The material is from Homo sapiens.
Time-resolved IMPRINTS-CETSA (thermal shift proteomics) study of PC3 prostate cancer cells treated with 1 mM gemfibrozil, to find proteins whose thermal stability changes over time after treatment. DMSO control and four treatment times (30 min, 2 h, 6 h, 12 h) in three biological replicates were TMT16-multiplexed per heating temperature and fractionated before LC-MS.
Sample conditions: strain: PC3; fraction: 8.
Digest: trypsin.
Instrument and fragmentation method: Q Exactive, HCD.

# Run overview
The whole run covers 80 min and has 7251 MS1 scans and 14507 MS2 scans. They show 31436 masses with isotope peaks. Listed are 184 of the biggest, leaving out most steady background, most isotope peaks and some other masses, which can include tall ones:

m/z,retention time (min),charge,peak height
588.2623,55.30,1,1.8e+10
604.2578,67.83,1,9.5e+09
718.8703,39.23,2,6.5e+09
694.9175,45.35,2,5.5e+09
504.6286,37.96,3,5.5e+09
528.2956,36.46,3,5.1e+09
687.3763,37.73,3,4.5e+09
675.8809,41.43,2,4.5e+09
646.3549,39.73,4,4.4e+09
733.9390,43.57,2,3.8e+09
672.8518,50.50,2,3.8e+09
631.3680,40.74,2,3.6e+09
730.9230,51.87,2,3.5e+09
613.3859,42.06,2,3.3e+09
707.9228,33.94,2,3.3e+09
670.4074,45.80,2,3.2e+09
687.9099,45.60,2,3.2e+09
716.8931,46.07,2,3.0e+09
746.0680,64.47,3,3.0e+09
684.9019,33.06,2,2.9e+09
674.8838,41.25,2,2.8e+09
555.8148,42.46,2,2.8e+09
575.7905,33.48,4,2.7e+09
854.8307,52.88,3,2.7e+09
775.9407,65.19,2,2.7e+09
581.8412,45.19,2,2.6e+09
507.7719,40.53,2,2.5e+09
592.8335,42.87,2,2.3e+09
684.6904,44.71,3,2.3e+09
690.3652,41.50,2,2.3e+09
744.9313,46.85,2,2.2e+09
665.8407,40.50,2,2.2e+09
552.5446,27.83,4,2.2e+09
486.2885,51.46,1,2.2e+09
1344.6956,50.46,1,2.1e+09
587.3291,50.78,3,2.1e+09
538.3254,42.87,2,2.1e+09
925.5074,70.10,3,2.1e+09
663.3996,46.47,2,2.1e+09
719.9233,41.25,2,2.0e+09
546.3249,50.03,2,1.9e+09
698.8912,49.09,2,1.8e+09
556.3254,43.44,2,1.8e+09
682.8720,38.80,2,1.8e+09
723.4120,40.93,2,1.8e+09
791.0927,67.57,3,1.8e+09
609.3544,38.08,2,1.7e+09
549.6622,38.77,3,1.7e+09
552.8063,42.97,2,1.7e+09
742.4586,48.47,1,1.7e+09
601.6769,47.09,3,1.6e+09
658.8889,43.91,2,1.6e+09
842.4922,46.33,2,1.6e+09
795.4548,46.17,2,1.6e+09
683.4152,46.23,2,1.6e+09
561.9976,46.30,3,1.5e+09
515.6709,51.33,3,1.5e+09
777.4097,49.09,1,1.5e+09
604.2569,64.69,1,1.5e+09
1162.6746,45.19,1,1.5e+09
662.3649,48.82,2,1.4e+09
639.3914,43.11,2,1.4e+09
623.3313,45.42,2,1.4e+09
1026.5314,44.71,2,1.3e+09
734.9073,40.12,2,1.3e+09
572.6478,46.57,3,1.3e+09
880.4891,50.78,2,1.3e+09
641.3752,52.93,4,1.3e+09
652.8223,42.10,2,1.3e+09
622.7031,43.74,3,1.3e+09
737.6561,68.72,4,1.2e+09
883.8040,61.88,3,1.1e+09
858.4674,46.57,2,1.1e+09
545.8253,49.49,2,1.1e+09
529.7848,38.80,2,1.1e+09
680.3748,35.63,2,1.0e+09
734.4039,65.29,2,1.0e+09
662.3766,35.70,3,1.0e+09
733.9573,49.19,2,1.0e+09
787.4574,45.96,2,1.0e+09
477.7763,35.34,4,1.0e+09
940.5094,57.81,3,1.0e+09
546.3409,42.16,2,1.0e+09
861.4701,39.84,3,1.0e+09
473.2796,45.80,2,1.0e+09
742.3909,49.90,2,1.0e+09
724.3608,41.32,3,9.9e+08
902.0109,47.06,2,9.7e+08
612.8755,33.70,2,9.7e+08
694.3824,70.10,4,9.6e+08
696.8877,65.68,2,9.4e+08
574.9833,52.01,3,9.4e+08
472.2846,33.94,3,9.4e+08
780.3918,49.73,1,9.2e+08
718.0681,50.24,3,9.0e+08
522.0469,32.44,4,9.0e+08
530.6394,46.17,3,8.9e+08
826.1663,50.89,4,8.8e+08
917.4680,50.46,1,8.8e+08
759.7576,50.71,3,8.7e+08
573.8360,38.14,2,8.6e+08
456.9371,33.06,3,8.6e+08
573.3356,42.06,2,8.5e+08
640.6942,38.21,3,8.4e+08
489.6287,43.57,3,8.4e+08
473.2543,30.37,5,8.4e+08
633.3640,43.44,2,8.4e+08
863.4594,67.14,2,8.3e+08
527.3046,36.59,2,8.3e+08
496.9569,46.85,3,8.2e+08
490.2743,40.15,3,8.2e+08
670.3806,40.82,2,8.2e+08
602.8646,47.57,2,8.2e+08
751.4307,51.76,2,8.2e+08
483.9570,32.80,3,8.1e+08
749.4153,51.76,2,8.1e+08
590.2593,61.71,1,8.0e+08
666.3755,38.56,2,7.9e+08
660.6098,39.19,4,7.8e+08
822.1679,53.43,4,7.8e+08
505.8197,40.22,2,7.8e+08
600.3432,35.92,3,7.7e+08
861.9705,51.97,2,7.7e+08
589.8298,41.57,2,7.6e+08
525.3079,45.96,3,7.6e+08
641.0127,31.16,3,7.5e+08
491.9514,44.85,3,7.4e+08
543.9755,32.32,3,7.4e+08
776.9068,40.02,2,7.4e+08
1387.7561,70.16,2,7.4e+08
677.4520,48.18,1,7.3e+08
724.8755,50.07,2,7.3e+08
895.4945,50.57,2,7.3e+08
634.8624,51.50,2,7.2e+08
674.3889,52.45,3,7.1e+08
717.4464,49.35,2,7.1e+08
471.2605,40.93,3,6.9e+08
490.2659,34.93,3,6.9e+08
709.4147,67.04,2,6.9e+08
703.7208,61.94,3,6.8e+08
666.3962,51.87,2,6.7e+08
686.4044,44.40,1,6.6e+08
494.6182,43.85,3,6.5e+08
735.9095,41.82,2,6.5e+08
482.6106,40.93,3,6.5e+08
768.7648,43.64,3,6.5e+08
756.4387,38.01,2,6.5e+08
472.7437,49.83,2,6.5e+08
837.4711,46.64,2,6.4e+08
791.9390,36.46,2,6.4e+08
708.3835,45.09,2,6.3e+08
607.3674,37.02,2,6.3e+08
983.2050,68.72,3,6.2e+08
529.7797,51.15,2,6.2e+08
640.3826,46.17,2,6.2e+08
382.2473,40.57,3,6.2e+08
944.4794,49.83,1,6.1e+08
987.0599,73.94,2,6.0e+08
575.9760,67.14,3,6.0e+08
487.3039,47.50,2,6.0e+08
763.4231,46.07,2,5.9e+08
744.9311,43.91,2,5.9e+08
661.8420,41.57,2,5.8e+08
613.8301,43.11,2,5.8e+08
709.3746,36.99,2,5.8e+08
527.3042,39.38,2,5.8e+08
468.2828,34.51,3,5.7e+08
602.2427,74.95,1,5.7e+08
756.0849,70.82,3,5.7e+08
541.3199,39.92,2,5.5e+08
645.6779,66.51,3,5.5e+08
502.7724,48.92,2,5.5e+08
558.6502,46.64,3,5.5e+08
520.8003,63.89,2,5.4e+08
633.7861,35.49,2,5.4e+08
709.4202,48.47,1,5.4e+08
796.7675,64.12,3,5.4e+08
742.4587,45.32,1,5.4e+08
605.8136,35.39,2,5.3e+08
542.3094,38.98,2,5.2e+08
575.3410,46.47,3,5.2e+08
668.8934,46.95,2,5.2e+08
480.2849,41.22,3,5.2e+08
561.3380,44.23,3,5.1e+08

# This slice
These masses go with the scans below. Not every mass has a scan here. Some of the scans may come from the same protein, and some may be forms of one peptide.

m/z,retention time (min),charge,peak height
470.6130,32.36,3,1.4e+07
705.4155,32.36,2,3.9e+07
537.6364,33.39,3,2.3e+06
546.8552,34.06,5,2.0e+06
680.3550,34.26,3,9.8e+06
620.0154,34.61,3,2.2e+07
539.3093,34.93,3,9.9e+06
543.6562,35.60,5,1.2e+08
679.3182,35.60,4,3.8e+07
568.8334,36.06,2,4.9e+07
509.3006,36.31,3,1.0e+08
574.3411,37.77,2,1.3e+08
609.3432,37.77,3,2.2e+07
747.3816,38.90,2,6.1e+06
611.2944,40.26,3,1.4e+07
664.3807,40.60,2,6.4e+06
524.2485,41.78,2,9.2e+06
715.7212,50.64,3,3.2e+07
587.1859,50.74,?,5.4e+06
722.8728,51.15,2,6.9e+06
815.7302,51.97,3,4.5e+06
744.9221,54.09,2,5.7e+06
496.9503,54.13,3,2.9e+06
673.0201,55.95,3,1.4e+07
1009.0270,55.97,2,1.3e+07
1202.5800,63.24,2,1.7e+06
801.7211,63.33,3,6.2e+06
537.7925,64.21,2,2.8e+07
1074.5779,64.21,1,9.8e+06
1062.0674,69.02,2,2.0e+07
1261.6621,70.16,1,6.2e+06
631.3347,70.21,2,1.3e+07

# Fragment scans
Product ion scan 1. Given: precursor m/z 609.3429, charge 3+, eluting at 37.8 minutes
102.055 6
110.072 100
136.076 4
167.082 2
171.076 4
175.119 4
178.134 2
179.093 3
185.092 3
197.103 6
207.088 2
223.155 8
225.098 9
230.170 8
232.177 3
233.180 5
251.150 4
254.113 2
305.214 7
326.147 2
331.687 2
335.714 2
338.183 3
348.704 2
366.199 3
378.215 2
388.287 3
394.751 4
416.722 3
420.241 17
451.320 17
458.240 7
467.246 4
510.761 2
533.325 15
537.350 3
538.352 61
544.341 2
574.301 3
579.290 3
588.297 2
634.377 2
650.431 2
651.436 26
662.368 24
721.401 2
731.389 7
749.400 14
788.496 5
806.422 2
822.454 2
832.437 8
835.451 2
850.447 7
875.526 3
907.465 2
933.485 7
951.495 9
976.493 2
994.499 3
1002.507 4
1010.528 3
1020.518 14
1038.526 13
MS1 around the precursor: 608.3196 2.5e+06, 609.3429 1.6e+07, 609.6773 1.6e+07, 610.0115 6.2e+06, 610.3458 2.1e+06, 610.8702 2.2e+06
Fragment ions:
- 110.072: Imm-H
- 538.352: y2+
- 651.436: y3+
- 662.368: b3+
- 420.241: b1+
- 451.320: y1+
- 533.325: b2+
- 749.400: b4+
- 1020.518: b7-H2O+
- 1038.526: b7+
- 951.495: b6+
- 225.098: SH internal
- 223.155: HI-CO internal
- 832.437: b5-H2O+
- 850.447: b5+
- 933.485: b6-H2O+
- 305.214: whole tag
- 731.389: b4-H2O+
- 197.103: SH-CO internal
- 102.055: Imm-E
- 788.496: y4+
- 394.751: y4++
- 251.150: HI internal
- 875.526: y5+
- 338.183: SHI internal
- 1010.528: a7+
- 579.290: b8-H2O++
- 721.401: a4+
- 634.377: a3+
- 822.454: a5+
- 588.297: b8++
- 207.088: SH-H2O internal
- 326.147: TSH internal
Leading candidate: (tmtpro)-DLESTTSHISK(tmtpro)
Match confidence: 99%

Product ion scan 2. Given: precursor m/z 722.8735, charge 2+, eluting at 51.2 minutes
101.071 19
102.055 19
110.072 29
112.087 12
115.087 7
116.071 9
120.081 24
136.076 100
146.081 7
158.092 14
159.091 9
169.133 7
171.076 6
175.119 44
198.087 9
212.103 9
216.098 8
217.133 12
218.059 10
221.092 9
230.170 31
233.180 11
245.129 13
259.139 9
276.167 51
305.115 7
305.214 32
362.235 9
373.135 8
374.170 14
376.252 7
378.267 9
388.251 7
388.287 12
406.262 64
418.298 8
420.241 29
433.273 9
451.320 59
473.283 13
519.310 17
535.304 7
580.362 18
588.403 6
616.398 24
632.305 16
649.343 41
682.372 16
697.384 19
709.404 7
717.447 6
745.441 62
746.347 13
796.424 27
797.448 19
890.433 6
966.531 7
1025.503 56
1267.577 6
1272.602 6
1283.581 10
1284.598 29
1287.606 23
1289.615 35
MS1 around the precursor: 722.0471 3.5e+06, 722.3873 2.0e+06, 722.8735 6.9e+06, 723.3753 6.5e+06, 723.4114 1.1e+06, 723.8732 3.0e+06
Fragment ions:
- 136.076: Imm-Y
- 1025.503: y8+
- 276.167: y2+
- 175.119: y1+
- 305.214: whole tag
- 420.241: b1+
- 120.081: Imm-F
- 102.055: Imm-E
- 519.310: b2+
- 632.305: y5-NH3+
- 682.372: b3+
- 158.092: y1-NH3+
- 374.170: PFE internal
- 746.347: y6-NH3+
- 112.087: Imm-R-NH3
- 259.139: y2-NH3+
Leading candidate: (tmtpro)-DVYNPFETR
Match confidence: 99%

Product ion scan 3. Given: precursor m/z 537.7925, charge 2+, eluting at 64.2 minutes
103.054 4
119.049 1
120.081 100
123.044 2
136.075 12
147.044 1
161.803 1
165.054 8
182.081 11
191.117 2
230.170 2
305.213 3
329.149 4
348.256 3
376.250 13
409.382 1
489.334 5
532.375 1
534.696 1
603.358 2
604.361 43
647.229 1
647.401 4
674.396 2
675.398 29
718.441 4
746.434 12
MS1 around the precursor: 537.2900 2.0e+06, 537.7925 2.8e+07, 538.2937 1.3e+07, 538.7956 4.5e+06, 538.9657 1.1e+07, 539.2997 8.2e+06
Fragment ions:
- 120.081: Imm-F
- 604.361: b3+
- 675.398: b4+
- 376.250: b1+
- 136.075: Imm-Y
- 746.434: b5+
- 182.081: y1+
- 489.334: b2+
- 329.149: y2+
- 647.401: a4+
- 718.441: a5+
- 348.256: a1+
- 305.213: whole tag
Leading candidate: (tmtpro)-ALDAAFY
Match confidence: 99%

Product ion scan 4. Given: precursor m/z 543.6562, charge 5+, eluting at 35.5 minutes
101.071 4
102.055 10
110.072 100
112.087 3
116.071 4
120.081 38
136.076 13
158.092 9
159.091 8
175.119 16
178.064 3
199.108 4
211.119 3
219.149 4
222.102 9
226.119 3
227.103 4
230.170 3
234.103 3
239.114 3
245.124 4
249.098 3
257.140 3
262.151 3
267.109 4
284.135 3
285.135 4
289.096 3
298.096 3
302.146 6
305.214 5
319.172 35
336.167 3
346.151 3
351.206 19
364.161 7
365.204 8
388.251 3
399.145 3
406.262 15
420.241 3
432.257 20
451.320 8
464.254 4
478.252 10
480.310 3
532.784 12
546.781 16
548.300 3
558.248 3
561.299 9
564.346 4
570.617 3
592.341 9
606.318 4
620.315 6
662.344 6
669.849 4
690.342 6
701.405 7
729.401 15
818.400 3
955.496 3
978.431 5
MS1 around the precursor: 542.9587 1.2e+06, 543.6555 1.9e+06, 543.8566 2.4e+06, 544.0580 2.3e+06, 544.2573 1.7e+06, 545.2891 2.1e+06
Fragment ions:
- 110.072: Imm-H
- 120.081: Imm-F
- 319.172: y3+
- 432.257: y4+
- 546.781: b6++
- 175.119: y1+
- 729.401: b3+
- 406.262: b1+
- 478.252: b5++
- 102.055: Imm-E
- 592.341: b2+
- 561.299: y5+
- 158.092: y1-NH3+
- 365.204: b3++
- 159.091: Imm-W
- 364.161: HPE internal
- 701.405: a3+
- 302.146: y3-NH3+
- 620.315: b7++
- 690.342: y6+
- 978.431: y8+
- 305.214: whole tag
- 101.071: Imm-Q
- 669.849: b8++
- 267.109: EH internal
- 199.108: PE-CO internal
- 245.124: y2-NH3+
- 564.346: a2+
- 285.135: HF internal
- 227.103: PE internal
- 262.151: y2+
- 346.151: HPE-H2O internal
- 818.400: y7+
- 239.114: TH internal
- 257.140: HF-CO internal
- 249.098: EH-H2O internal
- 558.248: y9++
- 399.145: C(cam)TH internal
- 955.496: b5+
- 112.087: Imm-R-NH3
- 289.096: C(cam)Q internal
- 298.096: HC(cam) internal
- 211.119: TH-CO internal
Leading candidate: (tmtpro)-TWHPEHFVC(cam)THC(cam)QEEIGSR
Match confidence: 99%

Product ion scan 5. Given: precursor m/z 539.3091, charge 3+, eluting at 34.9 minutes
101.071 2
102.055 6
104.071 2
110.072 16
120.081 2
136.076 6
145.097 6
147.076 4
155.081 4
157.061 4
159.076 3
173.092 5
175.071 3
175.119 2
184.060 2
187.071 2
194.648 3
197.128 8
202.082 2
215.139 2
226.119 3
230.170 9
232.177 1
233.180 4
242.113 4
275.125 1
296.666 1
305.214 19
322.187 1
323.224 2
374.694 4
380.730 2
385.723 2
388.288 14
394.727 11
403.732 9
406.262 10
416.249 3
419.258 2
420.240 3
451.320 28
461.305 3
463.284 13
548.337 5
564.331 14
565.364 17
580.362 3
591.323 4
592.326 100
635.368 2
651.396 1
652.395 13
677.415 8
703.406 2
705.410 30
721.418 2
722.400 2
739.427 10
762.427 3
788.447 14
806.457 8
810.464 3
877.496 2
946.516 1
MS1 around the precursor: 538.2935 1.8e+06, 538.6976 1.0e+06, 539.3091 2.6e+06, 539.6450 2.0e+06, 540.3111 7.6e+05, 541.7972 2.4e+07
Fragment ions:
- 592.326: b3+
- 705.410: b4+
- 451.320: y1+
- 305.214: whole tag
- 565.364: y2+
- 564.331: a3+
- 788.447: b5-H2O+
- 652.395: y3+
- 463.284: b2+
- 739.427: y4+
- 406.262: b1+
- 806.457: b5+
- 677.415: a4+
- 197.128: IT-H2O internal
- 102.055: Imm-E
- 145.097: TA-CO internal
- 548.337: y2-NH3+
- 173.092: TA internal
- 155.081: TA-H2O internal
- 157.061: SS-H2O internal
- 147.076: SS-CO internal
- 810.464: y5+
- 159.076: AS internal
- 175.071: SS internal
- 187.071: GE internal
- 215.139: IT internal
- 635.368: y3-NH3+
- 877.496: b6+
- 202.082: SN internal
- 721.418: y4-H2O+
- 722.400: y4-NH3+
- 946.516: b7-H2O+
Leading candidate: (tmtpro)-TGEITASSNK(tmtpro)
Match confidence: 99%

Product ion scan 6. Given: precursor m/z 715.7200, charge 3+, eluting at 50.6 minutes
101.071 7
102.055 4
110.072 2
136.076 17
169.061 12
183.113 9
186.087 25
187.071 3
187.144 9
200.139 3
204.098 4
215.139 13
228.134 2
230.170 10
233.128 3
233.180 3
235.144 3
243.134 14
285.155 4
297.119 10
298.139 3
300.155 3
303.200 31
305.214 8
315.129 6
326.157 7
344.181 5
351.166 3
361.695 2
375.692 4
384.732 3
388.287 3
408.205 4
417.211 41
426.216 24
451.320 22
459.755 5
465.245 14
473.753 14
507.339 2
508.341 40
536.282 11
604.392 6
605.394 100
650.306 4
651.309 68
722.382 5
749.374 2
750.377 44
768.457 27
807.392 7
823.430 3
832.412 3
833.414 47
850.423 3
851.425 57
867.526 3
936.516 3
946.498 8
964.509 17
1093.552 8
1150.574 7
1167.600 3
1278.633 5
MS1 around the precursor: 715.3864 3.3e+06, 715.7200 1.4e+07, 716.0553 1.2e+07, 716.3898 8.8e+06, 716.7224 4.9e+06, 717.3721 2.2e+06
Fragment ions:
- 605.394: y3+
- 651.309: b3+
- 851.425: b5+
- 833.414: b5-H2O+
- 750.377: b4+
- 417.211: VYPG internal
- 508.341: y2+
- 303.200: y3++
- 768.457: y4+
- 186.087: GQ internal
- 451.320: y1+
- 136.076: Imm-Y
- 964.509: b6+
- 243.134: LE internal
- 465.245: b1+
- 215.139: TL internal
- 536.282: b2+
- 297.119: EGQ-H2O internal
- 187.144: TL-CO internal
- 1093.552: b7+
- 305.214: whole tag
- 946.498: b6-H2O+
- 101.071: Imm-Q
- 1150.574: b8+
- 315.129: EGQ internal
- 1278.633: b9+
- 722.382: a4+
- 344.181: TLE internal
- 102.055: Imm-E
- 285.155: GQV internal
- 200.139: QV-CO internal
- 187.071: AD internal
- 823.430: a5+
- 936.516: a6+
- 384.732: y4++
- 867.526: y5+
- 300.155: LEG internal
- 228.134: QV internal
Leading candidate: (tmtpro)-C(cam)ADVTLEGQVYPGK(tmtpro)
Match confidence: 99%

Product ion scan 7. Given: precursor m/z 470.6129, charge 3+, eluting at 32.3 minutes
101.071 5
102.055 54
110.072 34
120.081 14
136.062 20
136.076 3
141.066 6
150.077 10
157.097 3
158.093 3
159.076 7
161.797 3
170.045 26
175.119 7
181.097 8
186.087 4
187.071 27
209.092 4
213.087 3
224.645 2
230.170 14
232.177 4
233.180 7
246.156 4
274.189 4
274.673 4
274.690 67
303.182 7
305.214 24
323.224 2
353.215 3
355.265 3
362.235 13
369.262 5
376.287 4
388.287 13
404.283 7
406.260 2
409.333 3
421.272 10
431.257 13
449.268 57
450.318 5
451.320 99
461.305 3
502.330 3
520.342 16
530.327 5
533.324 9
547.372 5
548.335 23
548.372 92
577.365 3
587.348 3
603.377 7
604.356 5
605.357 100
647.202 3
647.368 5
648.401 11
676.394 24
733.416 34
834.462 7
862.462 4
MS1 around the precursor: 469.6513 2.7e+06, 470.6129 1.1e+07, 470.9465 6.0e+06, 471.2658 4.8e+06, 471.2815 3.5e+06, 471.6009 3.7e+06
Fragment ions:
- 605.357: b4+
- 451.320: y1+
- 548.372: y2+
- 274.690: y2++
- 449.268: b2+
- 102.055: Imm-E
- 733.416: b6+
- 187.071: GE internal
- 676.394: b5+
- 305.214: whole tag
- 548.335: b3+
- 520.342: a3+
- 362.235: b1+
- 431.257: b2-H2O+
- 648.401: a5+
- 421.272: a2+
- 834.462: a7+
- 159.076: GE-CO internal
- 530.327: b3-H2O+
- 186.087: GAG internal
- 862.462: b7+
- 577.365: a4+
- 157.097: VG internal
- 587.348: b4-H2O+
Leading candidate: (tmtpro)-GSVGAGEPK(tmtpro)
Match confidence: 99%

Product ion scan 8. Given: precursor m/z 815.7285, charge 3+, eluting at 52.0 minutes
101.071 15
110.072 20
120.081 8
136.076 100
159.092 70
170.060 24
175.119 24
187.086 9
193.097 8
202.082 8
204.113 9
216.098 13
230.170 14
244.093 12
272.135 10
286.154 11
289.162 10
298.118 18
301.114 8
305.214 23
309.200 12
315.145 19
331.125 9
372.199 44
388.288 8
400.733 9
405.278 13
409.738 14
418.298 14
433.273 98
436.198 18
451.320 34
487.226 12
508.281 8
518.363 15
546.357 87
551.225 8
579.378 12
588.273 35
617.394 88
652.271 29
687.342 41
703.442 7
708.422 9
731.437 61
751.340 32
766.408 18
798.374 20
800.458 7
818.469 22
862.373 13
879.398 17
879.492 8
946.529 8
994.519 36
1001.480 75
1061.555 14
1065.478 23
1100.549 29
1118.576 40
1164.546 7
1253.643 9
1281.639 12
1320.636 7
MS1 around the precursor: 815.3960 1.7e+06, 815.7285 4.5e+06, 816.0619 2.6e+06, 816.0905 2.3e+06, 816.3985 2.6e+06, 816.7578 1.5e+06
Fragment ions:
- 136.076: Imm-Y
- 433.273: b1+
- 617.394: b3+
- 546.357: b2+
- 1001.480: y8-CH4SO+
- 159.092: Imm-W
- 731.437: b4+
- 372.199: y3-CH4SO+
- 687.342: y6-CH4SO+
- 1118.576: b8+
- 588.273: y5-CH4SO+
- 751.340: y6+
- 1100.549: y9-CH4SO+
- 652.271: y5+
- 175.119: y1+
- 305.214: whole tag
- 1065.478: y8+
- 818.469: b5+
- 315.145: WQ internal
- 436.198: y3+
- 879.398: y7+
- 101.071: Imm-Q
- 518.363: a2+
- 1061.555: b7+
- 216.098: SQ internal
- 862.373: y7-NH3+
- 405.278: a1+
- 244.093: QD internal
- 487.226: y4-CH4SO+
- 1281.639: b9+
- 286.154: VW internal
- 289.162: y2+
- 272.135: y2-NH3+
- 1253.643: a9+
- 331.125: SQD internal
- 551.225: y4+
- 946.529: b6+
- 202.082: NS internal
- 301.114: QDG internal
- 800.458: b5-H2O+
- 1320.636: y11-CH4SO+
- 703.442: a4+
- 1164.546: y9+
Leading candidate: (tmtpro)-QIANSQDGYVWQVTDM(ox)NR
Match confidence: 99%

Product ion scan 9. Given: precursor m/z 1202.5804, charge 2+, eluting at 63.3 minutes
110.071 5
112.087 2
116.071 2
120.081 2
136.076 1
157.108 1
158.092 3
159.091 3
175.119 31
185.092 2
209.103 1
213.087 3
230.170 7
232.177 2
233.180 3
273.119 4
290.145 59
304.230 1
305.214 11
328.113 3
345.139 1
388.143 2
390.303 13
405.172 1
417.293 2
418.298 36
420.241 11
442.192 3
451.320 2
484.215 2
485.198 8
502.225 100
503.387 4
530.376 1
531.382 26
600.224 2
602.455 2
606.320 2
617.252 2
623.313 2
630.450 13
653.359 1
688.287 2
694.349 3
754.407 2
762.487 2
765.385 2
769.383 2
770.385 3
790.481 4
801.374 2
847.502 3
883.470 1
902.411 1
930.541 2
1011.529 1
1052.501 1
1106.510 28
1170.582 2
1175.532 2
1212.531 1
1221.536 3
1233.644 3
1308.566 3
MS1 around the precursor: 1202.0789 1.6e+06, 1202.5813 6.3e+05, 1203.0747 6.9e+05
Fragment ions:
- 502.225: y4+
- 290.145: y2+
- 418.298: b1+
- 175.119: y1+
- 1106.510: y10+
- 531.382: b2+
- 630.450: b3+
- 390.303: a1+
- 305.214: whole tag
- 485.198: y4-NH3+
- 273.119: y2-NH3+
- 503.387: a2+
- 790.481: b4+
- 1308.566: y12+
- 1233.644: b9-CH4SO+
- 847.502: b5+
- 158.092: y1-NH3+
- 1221.536: y11+
- 328.113: DPD internal
- 213.087: DP internal
- 120.081: Imm-F
- 112.087: Imm-R-NH3
- 602.455: a3+
- 600.224: y5-NH3+
- 801.374: y7+
- 617.252: y5+
- 930.541: b6-CH4SO+
- 688.287: y6+
- 762.487: a4+
- 484.215: y4-H2O+
- 388.143: y3-NH3+
- 185.092: DP-CO internal
- 405.172: y3+
- 902.411: y8+
- 157.108: y1-H2O+
Leading candidate: (tmtpro)-LIVC(cam)GM(ox)TSN(deam)GFTIADPDDR at M+1
Match confidence: 90%

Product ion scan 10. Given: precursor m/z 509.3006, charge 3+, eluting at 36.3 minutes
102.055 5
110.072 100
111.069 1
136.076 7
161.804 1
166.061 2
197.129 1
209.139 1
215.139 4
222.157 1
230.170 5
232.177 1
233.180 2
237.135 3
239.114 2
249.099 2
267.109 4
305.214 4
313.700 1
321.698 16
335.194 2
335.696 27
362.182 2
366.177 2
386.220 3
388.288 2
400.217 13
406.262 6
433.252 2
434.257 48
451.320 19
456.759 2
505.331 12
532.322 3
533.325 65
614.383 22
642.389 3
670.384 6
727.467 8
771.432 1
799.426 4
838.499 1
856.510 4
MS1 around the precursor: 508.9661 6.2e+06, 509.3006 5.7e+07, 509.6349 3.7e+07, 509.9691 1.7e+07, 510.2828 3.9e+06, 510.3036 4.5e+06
Fragment ions:
- 110.072: Imm-H
- 533.325: b2+
- 434.257: b1+
- 335.696: b3++
- 614.383: y2+
- 451.320: y1+
- 400.217: b4++
- 505.331: a2+
- 727.467: y3+
- 136.076: Imm-Y
- 670.384: b3+
- 406.262: a1+
- 102.055: Imm-E
- 267.109: HE internal
- 305.214: whole tag
- 856.510: y4+
- 799.426: b4+
- 642.389: a3+
- 237.135: VH internal
- 366.177: VHE internal
- 239.114: HE-CO internal
- 249.099: HE-H2O internal
- 456.759: b5++
- 209.139: VH-CO internal
- 838.499: y4-H2O+
- 771.432: a4+
Leading candidate: (tmtpro)-EVHELYK(tmtpro)
Match confidence: 99%

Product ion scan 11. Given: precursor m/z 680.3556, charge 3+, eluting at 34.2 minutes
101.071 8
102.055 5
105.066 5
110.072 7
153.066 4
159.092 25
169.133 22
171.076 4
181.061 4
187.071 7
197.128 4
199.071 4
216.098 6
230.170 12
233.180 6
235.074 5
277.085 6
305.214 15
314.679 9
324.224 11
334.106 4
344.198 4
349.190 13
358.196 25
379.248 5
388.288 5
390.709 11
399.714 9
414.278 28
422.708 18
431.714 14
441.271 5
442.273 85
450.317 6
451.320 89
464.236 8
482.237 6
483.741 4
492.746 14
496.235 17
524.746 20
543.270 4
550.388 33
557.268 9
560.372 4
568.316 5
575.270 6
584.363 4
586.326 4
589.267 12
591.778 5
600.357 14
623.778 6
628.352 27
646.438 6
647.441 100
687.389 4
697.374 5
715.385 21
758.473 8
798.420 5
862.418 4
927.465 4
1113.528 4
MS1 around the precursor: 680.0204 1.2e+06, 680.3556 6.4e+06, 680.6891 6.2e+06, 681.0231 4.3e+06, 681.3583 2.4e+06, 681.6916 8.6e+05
Fragment ions:
- 647.441: y3+
- 451.320: y1+
- 442.273: b1+
- 550.388: y2+
- 414.278: a1+
- 628.352: b2+
- 358.196: b3++
- 159.092: Imm-W
- 169.133: PV-CO internal
- 715.385: b3+
- 524.746: b6++
- 422.708: b4-H2O++
- 496.235: b5++
- 305.214: whole tag
- 431.714: b4++
- 600.357: a2+
- 349.190: b3-H2O++
- 589.267: b7++
- 324.224: y3++
- 314.679: b2++
- 758.473: y4-NH3+
- 101.071: Imm-Q
- 187.071: EG internal
- 110.072: Imm-H
- 277.085: M(ox)E internal
- 216.098: SQ internal
- 623.778: b8-H2O++
- 235.074: SM(ox) internal
- 697.374: b3-H2O+
- 798.420: b4-CH4SO+
- 102.055: Imm-E
- 927.465: b5-CH4SO+
- 197.128: PV internal
- 862.418: b4+
- 1113.528: b7-CH4SO+
- 687.389: a3+
- 334.106: M(ox)EG internal
Leading candidate: (tmtpro)-HWSM(ox)EGESQPVK(tmtpro)
Match confidence: 99%

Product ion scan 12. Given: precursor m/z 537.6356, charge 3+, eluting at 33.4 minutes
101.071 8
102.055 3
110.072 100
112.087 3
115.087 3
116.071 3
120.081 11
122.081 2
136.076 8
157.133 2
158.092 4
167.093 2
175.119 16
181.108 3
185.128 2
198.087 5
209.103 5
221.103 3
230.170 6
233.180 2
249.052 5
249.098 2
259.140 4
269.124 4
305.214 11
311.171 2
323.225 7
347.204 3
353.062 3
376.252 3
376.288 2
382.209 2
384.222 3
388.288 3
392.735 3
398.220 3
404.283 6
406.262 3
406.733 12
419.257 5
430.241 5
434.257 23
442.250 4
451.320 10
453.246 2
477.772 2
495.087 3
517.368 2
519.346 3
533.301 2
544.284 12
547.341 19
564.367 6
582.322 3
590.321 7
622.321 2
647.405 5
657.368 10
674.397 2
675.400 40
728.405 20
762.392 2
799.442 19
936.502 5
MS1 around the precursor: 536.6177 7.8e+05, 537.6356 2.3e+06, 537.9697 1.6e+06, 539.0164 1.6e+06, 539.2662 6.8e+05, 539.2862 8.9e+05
Fragment ions:
- 110.072: Imm-H
- 675.400: b3+
- 434.257: b1+
- 728.405: y8+
- 547.341: b2+
- 799.442: y9+
- 175.119: y1+
- 406.733: b4++
- 544.284: y6+
- 305.214: whole tag
- 657.368: y7+
- 101.071: Imm-Q
- 647.405: a3+
- 198.087: GGT(-h2o) internal
- 209.103: HA internal
- 430.241: y4+
- 936.502: y10+
- 158.092: y1-NH3+
- 269.124: GGT(-h2o)A internal
- 442.250: b5++
- 259.140: y2-NH3+
- 406.262: a1+
- 519.346: a2+
- 102.055: Imm-E
- 398.220: b4-NH3++
- 181.108: HA-CO internal
- 112.087: Imm-R-NH3
- 347.204: y3+
- 311.171: LGGT(-h2o) internal
- 477.772: b6++
- 157.133: AL-CO internal
- 185.128: AL internal
Leading candidate: (tmtpro)-ELQHAALGGT(-h2o)ATR
Match confidence: 90%

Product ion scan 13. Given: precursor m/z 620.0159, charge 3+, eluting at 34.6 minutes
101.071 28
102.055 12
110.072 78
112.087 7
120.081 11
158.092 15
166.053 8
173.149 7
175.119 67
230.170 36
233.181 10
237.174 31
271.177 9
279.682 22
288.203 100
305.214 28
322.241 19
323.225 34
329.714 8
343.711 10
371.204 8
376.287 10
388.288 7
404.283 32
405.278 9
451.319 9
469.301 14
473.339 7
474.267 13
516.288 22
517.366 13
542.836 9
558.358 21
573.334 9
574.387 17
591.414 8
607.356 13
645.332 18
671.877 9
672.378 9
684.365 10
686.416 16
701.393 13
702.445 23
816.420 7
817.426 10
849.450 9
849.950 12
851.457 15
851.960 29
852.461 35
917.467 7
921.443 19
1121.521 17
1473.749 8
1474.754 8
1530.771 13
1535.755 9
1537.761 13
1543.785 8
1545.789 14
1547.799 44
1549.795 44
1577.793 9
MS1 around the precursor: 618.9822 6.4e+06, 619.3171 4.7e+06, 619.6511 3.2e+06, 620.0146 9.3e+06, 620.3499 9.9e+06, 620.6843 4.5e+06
Fragment ions:
- 175.119: y1+
- 101.071: Imm-Q
- 305.214: whole tag
- 516.288: y4+
- 921.443: y7+
- 645.332: y5+
- 1121.521: y9+
- 158.092: y1-NH3+
- 469.301: b3++
- 607.356: b5++
- 102.055: Imm-E
- 120.081: Imm-F
- 542.836: b4++
- 672.378: b6++ M+1
- 671.877: b6++
- 371.204: y3-NH3+
- 112.087: Imm-R-NH3
Leading candidate: (tmtpro)-K(tmtpro)AEFEEQNVR
Match confidence: 99%

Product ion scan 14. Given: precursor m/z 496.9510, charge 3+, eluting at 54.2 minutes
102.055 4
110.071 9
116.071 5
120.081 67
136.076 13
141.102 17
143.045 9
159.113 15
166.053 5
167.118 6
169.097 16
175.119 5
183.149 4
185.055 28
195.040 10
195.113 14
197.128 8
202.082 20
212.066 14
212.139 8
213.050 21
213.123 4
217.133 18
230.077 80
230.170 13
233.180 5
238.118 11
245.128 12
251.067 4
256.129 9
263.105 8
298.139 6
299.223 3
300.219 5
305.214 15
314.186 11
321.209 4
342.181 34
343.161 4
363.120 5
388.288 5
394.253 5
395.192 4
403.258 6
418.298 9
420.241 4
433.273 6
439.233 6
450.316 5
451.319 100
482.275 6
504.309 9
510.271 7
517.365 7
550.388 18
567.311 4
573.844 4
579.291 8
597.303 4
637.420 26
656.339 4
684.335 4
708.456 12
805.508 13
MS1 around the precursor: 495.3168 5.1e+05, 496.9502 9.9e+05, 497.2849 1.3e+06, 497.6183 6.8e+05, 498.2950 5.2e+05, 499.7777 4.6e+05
Fragment ions:
- 451.319: y1+
- 230.077: b2+
- 120.081: Imm-F
- 342.181: PPF internal
- 637.420: y3+
- 213.050: b2-NH3+
- 202.082: a2+
- 217.133: PF-CO internal
- 550.388: y2+
- 141.102: PA-CO internal
- 169.097: PA internal
- 305.214: whole tag
- 212.066: b2-H2O+
- 195.113: PP internal
- 805.508: y5+
- 708.456: y4+
- 245.128: PF internal
- 238.118: PAS-H2O internal
- 256.129: PAS internal
- 510.271: PPFPA internal
- 167.118: PP-CO internal
- 403.258: y5++
- 439.233: PPFP internal
- 394.253: y5-H2O++
- 573.844: y8++
- 656.339: a6+
- 343.161: b3+
- 684.335: b6+
- 597.303: PPFPAS internal
Leading candidate: DNLPPFPASVK(tmtpro)
Match confidence: 99%

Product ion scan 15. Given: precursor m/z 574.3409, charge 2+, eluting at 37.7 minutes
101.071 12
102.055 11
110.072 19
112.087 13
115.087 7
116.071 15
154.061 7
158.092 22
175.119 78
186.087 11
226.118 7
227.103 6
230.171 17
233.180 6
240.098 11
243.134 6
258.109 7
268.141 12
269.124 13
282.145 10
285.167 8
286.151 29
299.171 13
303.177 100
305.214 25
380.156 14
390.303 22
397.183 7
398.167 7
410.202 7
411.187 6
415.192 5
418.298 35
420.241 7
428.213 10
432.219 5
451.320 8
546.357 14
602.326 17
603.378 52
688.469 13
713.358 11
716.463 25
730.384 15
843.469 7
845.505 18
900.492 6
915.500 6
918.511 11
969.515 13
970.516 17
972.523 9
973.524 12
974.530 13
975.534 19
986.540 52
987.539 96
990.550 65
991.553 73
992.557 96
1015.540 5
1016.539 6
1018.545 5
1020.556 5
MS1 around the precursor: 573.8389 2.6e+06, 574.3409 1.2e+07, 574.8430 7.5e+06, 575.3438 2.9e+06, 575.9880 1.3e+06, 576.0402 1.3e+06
Fragment ions:
- 303.177: y2+
- 175.119: y1+
- 603.378: b3+
- 418.298: b1+
- 286.151: y2-NH3+
- 305.214: whole tag
- 716.463: b4+
- 390.303: a1+
- 158.092: y1-NH3+
- 845.505: b5+
- 602.326: y5+
- 730.384: y6+
- 546.357: b2+
- 299.171: QGL internal
- 688.469: a4+
- 112.087: Imm-R-NH3
- 101.071: Imm-Q
- 713.358: y6-NH3+
- 102.055: Imm-E
- 428.213: QGLE internal
- 285.167: y2-H2O+
- 432.219: y3+
- 415.192: y3-NH3+
Leading candidate: (tmtpro)-IQGLEQR
Match confidence: 99%

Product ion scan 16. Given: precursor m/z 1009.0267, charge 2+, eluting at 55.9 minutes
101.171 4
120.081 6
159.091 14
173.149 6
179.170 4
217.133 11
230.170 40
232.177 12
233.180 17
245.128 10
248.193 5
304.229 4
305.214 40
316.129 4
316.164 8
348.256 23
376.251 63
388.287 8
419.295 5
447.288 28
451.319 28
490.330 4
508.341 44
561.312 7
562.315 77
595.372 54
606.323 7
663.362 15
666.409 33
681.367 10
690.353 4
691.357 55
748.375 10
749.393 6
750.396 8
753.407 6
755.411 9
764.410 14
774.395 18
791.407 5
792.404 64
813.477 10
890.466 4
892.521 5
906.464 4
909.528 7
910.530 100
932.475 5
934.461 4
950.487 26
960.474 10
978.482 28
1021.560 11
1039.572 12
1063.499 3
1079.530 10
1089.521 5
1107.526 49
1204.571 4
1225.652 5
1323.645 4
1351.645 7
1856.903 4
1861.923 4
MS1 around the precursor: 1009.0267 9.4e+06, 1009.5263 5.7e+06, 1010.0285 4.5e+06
Fragment ions:
- 910.530: y6+
- 562.315: b3+
- 792.404: b5+
- 376.251: b1+
- 691.357: b4+
- 595.372: y3+
- 1107.526: b7+
- 508.341: y2+
- 305.214: whole tag
- 666.409: y4+
- 447.288: b2+
- 451.319: y1+
- 978.482: b6+
- 950.487: a6+
- 348.256: a1+
- 774.395: b5-H2O+
- 663.362: a4+
- 764.410: a5+
- 159.091: Imm-W
- 1039.572: y7+
- 1021.560: y7-H2O+
- 217.133: PF-CO internal
- 960.474: b6-H2O+
- 245.128: PF internal
- 1079.530: a7+
- 813.477: y5+
- 316.164: PFA internal
- 1351.645: b9+
- 120.081: Imm-F
- 892.521: y6-H2O+
- 419.295: a2+
- 1089.521: b7-H2O+
- 1225.652: y8+
- 490.330: y2-H2O+
- 316.129: WE internal
- 1204.571: b8+
- 1323.645: a9+
Leading candidate: (tmtpro)-AADETWEPFASGK(tmtpro)
Match confidence: 99%

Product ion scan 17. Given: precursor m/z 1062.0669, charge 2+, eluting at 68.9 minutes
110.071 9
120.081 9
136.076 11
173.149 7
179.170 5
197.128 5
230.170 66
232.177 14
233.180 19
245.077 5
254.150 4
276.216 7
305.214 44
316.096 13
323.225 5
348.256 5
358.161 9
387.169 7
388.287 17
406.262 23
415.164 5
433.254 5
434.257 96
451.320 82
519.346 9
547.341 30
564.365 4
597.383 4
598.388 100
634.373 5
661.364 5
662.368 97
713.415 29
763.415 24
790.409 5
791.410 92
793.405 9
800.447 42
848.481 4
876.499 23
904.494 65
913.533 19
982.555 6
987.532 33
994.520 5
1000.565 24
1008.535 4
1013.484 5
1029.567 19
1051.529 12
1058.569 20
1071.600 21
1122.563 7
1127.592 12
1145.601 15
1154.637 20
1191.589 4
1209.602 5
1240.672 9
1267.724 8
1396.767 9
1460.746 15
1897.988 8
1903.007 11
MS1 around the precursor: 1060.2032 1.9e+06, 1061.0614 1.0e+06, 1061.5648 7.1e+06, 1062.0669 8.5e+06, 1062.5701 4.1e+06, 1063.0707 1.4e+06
Fragment ions:
- 598.388: y2+
- 662.368: b3+
- 434.257: b1+
- 791.410: b4+
- 451.320: y1+
- 904.494: b5+
- 305.214: whole tag
- 800.447: y4+
- 987.532: b6-CH4SO+
- 547.341: b2+
- 713.415: y3+
- 763.415: a4+
- 1000.565: y6+
- 406.262: a1+
- 876.499: a5+
- 1071.600: y7+
- 1154.637: y8-CH4SO+
- 1058.569: b7-CH4SO+
- 1029.567: p-CH4SO++
- 913.533: y5+
- 1145.601: b8-CH4SO+
- 1460.746: b11-CH4SO+
- 1051.529: b6+
- 519.346: a2+
- 120.081: Imm-F
- 358.161: LDE internal
- 1396.767: y10-CH4SO+
- 1267.724: y9-CH4SO+
- 1122.563: b7+
- 982.555: y6-H2O+
- 1209.602: b8+
- 634.373: a3+
- 245.077: DE internal
- 1191.589: b8-H2O+
Leading candidate: (tmtpro)-ELDELM(ox)ASLSDFK(tmtpro) at M+1
Match confidence: 99%

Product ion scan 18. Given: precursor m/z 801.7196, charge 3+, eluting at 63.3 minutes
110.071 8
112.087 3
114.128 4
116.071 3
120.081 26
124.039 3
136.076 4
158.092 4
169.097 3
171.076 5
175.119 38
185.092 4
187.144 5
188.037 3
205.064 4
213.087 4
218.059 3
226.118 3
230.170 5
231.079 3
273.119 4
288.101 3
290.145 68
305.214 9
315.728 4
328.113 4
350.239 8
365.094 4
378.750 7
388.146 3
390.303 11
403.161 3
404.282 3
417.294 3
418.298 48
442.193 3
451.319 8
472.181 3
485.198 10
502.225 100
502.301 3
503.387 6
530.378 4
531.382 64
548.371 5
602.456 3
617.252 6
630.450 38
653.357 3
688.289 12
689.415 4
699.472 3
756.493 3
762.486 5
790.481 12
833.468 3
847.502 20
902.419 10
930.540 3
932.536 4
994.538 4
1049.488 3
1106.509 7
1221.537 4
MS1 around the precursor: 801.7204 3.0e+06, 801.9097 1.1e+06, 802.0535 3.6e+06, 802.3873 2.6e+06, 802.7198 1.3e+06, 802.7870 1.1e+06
Fragment ions:
- 502.225: y4+
- 290.145: y2+
- 531.382: b2+
- 418.298: b1+
- 630.450: b3+
- 175.119: y1+
- 120.081: Imm-F
- 847.502: b5+
- 790.481: b4+
- 688.289: y6+
- 390.303: a1+
- 485.198: y4-NH3+
- 902.419: y8+
- 305.214: whole tag
- 1106.509: y10+
- 503.387: a2+
- 617.252: y5+
- 762.486: a4+
- 1221.537: y11+
- 365.094: C(cam)GM(ox) internal
- 213.087: DP internal
- 328.113: DPD internal
- 273.119: y2-NH3+
- 205.064: GM(ox) internal
- 994.538: b6+
- 185.092: DP-CO internal
- 158.092: y1-NH3+
- 218.059: C(cam)G internal
- 1049.488: y9+
- 930.540: b6-CH4SO+
- 602.456: a3+
- 112.087: Imm-R-NH3
- 388.146: y3-NH3+
Leading candidate: (tmtpro)-LIVC(cam)GM(ox)TSN(deam)GFTIADPDDR
Match confidence: 90%

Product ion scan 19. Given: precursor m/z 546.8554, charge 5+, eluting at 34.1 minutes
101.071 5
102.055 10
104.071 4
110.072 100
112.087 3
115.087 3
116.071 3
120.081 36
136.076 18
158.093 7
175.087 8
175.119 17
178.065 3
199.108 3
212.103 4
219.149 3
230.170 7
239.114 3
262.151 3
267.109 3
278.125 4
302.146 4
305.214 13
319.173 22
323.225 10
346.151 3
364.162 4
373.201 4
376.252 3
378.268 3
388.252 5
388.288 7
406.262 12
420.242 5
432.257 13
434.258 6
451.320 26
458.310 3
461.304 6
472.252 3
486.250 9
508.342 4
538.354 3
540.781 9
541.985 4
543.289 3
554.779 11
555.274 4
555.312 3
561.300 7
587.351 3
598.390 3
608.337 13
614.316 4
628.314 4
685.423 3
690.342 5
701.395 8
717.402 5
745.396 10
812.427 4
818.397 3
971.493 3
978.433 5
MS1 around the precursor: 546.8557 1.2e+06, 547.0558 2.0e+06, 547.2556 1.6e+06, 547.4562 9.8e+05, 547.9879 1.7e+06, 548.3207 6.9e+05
Relative to scan 4, this peptide measures about 16.00 Da heavier. Shared peaks include scan 4's y1+, y2+, y3+, y4+, y5+, y6+, y7+ and y8+. Shifted by that mass, divided by the ion's charge: scan 4's b2+ to 608.337, b3+ to 745.396, b3++ to 373.201, b5+ to 971.493, b5++ to 486.250.
Fragment ions:
- 110.072: Imm-H
- 120.081: Imm-F
- 319.173: y3+
- 175.119: y1+
- 432.257: y4+
- 608.337: b2+
- 305.214: whole tag
- 406.262: b1+
- 554.779: b6++
- 102.055: Imm-E
- 745.396: b3+
- 486.250: b5++
- 158.093: y1-NH3+
- 561.300: y5+
- 101.071: Imm-Q
- 978.433: y8+
- 717.402: a3+
- 690.342: y6+
- 364.162: HPE internal
- 373.201: b3++
- 628.314: b7++
- 302.146: y3-NH3+
- 112.087: Imm-R-NH3
- 543.289: y5-H2O+
- 239.114: TH internal
- 818.397: y7+
- 378.268: a1+
- 262.151: y2+
- 346.151: HPE-H2O internal
- 971.493: b5+
- 267.109: EH internal
Leading candidate: (tmtpro)-TW(ox)HPEHFVC(cam)THC(cam)QEEIGSR
Match confidence: 75%

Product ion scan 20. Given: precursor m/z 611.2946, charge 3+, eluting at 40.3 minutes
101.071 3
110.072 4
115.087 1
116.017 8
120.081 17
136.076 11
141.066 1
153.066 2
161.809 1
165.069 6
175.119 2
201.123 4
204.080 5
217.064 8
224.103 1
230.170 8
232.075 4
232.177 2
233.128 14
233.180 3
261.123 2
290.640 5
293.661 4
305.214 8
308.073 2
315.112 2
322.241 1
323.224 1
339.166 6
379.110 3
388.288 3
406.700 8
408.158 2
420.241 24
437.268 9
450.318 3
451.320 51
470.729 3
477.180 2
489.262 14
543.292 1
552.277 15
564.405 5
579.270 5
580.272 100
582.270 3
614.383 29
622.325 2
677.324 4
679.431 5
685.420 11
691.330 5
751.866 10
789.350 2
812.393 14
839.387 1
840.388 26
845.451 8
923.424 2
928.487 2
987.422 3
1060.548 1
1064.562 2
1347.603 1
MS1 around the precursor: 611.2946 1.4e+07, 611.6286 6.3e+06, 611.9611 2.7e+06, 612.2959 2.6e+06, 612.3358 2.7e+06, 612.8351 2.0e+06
Fragment ions:
- 580.272: b2+
- 451.320: y1+
- 614.383: y2+
- 840.388: b4+
- 420.241: b1+
- 552.277: a2+
- 812.393: a4+
- 233.128: PY-CO internal
- 136.076: Imm-Y
- 685.420: y3+
- 305.214: whole tag
- 845.451: y4+
- 204.080: C(cam)A-CO internal
- 232.075: C(cam)A internal
- 677.324: b3+
- 987.422: b5+
- 379.110: M(ox)C(cam)A internal
- 308.073: M(ox)C(cam) internal
- 261.123: PY internal
- 928.487: y5-CH4SO+
- 923.424: b5-CH4SO+
- 408.158: PYM(ox) internal
Leading candidate: (tmtpro)-DC(cam)PYM(ox)C(cam)AYK(tmtpro)
Match confidence: 99%

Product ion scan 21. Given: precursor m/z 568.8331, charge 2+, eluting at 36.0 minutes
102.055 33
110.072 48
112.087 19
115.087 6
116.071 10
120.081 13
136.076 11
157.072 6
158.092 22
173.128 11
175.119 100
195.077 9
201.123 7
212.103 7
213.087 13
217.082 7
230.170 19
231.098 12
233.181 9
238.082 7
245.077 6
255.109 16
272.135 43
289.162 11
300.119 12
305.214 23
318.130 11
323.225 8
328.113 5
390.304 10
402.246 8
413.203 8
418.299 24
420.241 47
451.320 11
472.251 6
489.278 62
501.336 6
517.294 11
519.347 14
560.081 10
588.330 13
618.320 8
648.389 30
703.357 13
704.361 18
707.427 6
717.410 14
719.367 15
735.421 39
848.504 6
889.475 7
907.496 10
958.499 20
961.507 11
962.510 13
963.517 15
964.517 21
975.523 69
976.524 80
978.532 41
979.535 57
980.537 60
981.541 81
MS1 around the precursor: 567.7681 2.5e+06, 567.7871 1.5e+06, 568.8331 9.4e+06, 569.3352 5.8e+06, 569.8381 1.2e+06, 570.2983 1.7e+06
Fragment ions:
- 175.119: y1+
- 489.278: y4+
- 272.135: y2-NH3+
- 735.421: b4+
- 102.055: Imm-E
- 648.389: b3+
- 418.299: b1+
- 305.214: whole tag
- 158.092: y1-NH3+
- 112.087: Imm-R-NH3
- 719.367: y6+
- 717.410: b4-H2O+
- 519.347: b2+
- 300.119: TES-H2O internal
- 318.130: TES internal
- 289.162: y2+
- 390.304: a1+
- 618.320: y5+
- 402.246: y3+
- 707.427: a4+
- 472.251: y4-NH3+
- 501.336: b2-H2O+
- 848.504: b5+
Leading candidate: (tmtpro)-LTESINR
Match confidence: 99%

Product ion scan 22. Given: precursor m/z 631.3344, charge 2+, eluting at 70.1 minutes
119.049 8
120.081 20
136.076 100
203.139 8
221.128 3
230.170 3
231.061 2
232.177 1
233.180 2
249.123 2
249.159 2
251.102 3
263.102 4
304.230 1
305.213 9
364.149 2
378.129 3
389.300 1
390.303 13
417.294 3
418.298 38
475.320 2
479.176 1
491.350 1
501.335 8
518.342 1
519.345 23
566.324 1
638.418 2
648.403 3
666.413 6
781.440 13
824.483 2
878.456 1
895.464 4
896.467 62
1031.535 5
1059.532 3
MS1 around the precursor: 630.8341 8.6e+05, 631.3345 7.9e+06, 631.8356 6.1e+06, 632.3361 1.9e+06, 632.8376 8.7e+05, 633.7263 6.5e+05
Fragment ions:
- 136.076: Imm-Y
- 896.467: b5+
- 418.298: b1+
- 519.345: b2+
- 120.081: Imm-F
- 781.440: b4+
- 390.303: a1+
- 305.213: whole tag
- 203.139: y2+
- 501.335: b2-H2O+
- 666.413: b3+
- 1031.535: a6+
- 263.102: FD internal
- 221.128: TF-CO internal
- 378.129: FDD internal
- 1059.532: b6+
- 648.403: b3-H2O+
- 638.418: a3+
- 249.123: TF internal
- 364.149: TFD internal
- 231.061: DD internal
- 491.350: a2+
- 878.456: b5-H2O+
- 479.176: TFDD internal
Leading candidate: (tmtpro)-ITFDDYIA
Match confidence: 99%

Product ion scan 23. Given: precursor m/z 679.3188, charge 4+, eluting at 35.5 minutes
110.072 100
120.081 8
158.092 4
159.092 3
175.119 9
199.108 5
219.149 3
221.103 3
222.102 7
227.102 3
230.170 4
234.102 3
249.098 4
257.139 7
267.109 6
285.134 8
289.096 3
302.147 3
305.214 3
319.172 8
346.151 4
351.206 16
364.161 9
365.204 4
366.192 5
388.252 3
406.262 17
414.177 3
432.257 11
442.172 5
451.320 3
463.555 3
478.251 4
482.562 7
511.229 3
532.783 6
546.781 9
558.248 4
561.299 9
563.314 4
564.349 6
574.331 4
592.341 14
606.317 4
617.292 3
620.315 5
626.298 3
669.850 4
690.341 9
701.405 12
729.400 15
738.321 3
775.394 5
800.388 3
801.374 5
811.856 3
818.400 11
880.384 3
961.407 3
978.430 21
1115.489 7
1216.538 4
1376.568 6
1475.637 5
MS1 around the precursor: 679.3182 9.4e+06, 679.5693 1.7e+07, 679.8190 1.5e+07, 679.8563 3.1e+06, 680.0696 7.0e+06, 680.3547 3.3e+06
The same neutral mass as scan 4, at another charge and at about the same time. Shared peaks include scan 4's y1+, y3+, y4+, y5+, y6+, y7+, y8+ and y9++.
Fragment ions:
- 110.072: Imm-H
- 978.430: y8+
- 406.262: b1+
- 729.400: b3+
- 592.341: b2+
- 701.405: a3+
- 818.400: y7+
- 432.257: y4+
- 561.299: y5+
- 364.161: HPE internal
- 546.781: b6++
- 175.119: y1+
- 690.341: y6+
- 319.172: y3+
- 120.081: Imm-F
- 285.134: HF internal
- 1115.489: y9+
- 257.139: HF-CO internal
- 267.109: EH internal
- 1376.568: y11+
- 564.349: a2+
- 620.315: b7++
- 199.108: PE-CO internal
- 801.374: y7-NH3+
- 1475.637: y12+
- 249.098: EH-H2O internal
- 1216.538: y10+
- 365.204: b3++
- 158.092: y1-NH3+
- 669.850: b8++
- 478.251: b5++
- 574.331: b2-H2O+
- 558.248: y9++
- 346.151: HPE-H2O internal
- 511.229: PEHF internal
- 227.102: PE internal
- 159.092: Imm-W
- 414.177: EHF internal
- 961.407: y8-NH3+
- 800.388: b10++
- 302.147: y3-NH3+
- 305.214: whole tag
- 738.321: y12++
- 880.384: y14++
- 811.856: y13++
- 289.096: C(cam)Q internal
Leading candidate: (tmtpro)-TWHPEHFVC(cam)THC(cam)QEEIGSR
Match confidence: 99%

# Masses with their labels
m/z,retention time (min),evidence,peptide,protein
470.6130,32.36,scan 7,(tmtpro)-GSVGAGEPK(tmtpro),"TTR of Bos taurus, a contaminant"
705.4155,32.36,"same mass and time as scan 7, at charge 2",(tmtpro)-GSVGAGEPK(tmtpro),"TTR of Bos taurus, a contaminant"
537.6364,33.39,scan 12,(tmtpro)-ELQHAALGGT(-h2o)ATR,SCAMP3
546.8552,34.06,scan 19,(tmtpro)-TW(ox)HPEHFVC(cam)THC(cam)QEEIGSR (uncertain),"PXN, if the peptide is right"
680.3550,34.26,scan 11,(tmtpro)-HWSM(ox)EGESQPVK(tmtpro),CLTC
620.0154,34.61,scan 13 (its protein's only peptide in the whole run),(tmtpro)-K(tmtpro)AEFEEQNVR,CGGBP1 (rests on one peptide)
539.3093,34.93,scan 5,(tmtpro)-TGEITASSNK(tmtpro),NPLOC4
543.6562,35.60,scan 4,(tmtpro)-TWHPEHFVC(cam)THC(cam)QEEIGSR,PXN
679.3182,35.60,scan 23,(tmtpro)-TWHPEHFVC(cam)THC(cam)QEEIGSR,PXN
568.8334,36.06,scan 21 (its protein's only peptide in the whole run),(tmtpro)-LTESINR,MCM3 (rests on one peptide)
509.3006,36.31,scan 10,(tmtpro)-EVHELYK(tmtpro),RO60
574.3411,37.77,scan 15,(tmtpro)-IQGLEQR,PXN
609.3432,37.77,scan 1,(tmtpro)-DLESTTSHISK(tmtpro),PXN
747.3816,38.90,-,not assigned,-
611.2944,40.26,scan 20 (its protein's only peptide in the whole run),(tmtpro)-DC(cam)PYM(ox)C(cam)AYK(tmtpro),PITPNA (rests on one peptide)
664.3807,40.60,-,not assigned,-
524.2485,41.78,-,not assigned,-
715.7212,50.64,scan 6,(tmtpro)-C(cam)ADVTLEGQVYPGK(tmtpro),MESD
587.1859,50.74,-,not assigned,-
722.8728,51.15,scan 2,(tmtpro)-DVYNPFETR,SCAMP3
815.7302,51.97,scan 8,(tmtpro)-QIANSQDGYVWQVTDM(ox)NR,RO60
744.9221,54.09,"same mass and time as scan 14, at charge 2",DNLPPFPASVK(tmtpro),GPHN
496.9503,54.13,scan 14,DNLPPFPASVK(tmtpro),GPHN
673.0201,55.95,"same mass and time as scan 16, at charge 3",(tmtpro)-AADETWEPFASGK(tmtpro),"TTR of Bos taurus, a contaminant"
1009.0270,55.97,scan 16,(tmtpro)-AADETWEPFASGK(tmtpro),"TTR of Bos taurus, a contaminant"
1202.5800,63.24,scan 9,(tmtpro)-LIVC(cam)GM(ox)TSN(deam)GFTIADPDDR at M+1,RO60
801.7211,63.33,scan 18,(tmtpro)-LIVC(cam)GM(ox)TSN(deam)GFTIADPDDR,RO60
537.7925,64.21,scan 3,(tmtpro)-ALDAAFY,RO60
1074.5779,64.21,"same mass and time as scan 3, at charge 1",(tmtpro)-ALDAAFY,RO60
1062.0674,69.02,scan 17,(tmtpro)-ELDELM(ox)ASLSDFK(tmtpro) at M+1,PXN
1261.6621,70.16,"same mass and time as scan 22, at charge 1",(tmtpro)-ITFDDYIA,SRI
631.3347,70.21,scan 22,(tmtpro)-ITFDDYIA,SRI

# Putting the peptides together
- Scans 1, 4, 15, 17 and 23: 4 peptides of Paxillin (PXN, P49023). These scans cover residues 10-20, 265-284 and 376-394 of its 591 residues. Scan 19 may belong here too.
- Scans 2 and 12: 2 peptides of Secretory carrier-associated membrane protein 3 (SCAMP3, O14828). These scans cover residues 39-47 and 119-131 of its 347 residues.
- Scans 3, 8, 9, 10 and 18: 4 peptides of RNA-binding protein RO60 (RO60, P10155). These scans cover residues 15-32, 208-214, 352-358 and 496-514 of its 538 residues.
- Scans 7 and 16: 2 peptides of Transthyretin (TTR, O46375, Bos taurus), a common contaminant. These scans cover residues 21-29 and 56-68 of its 147 residues.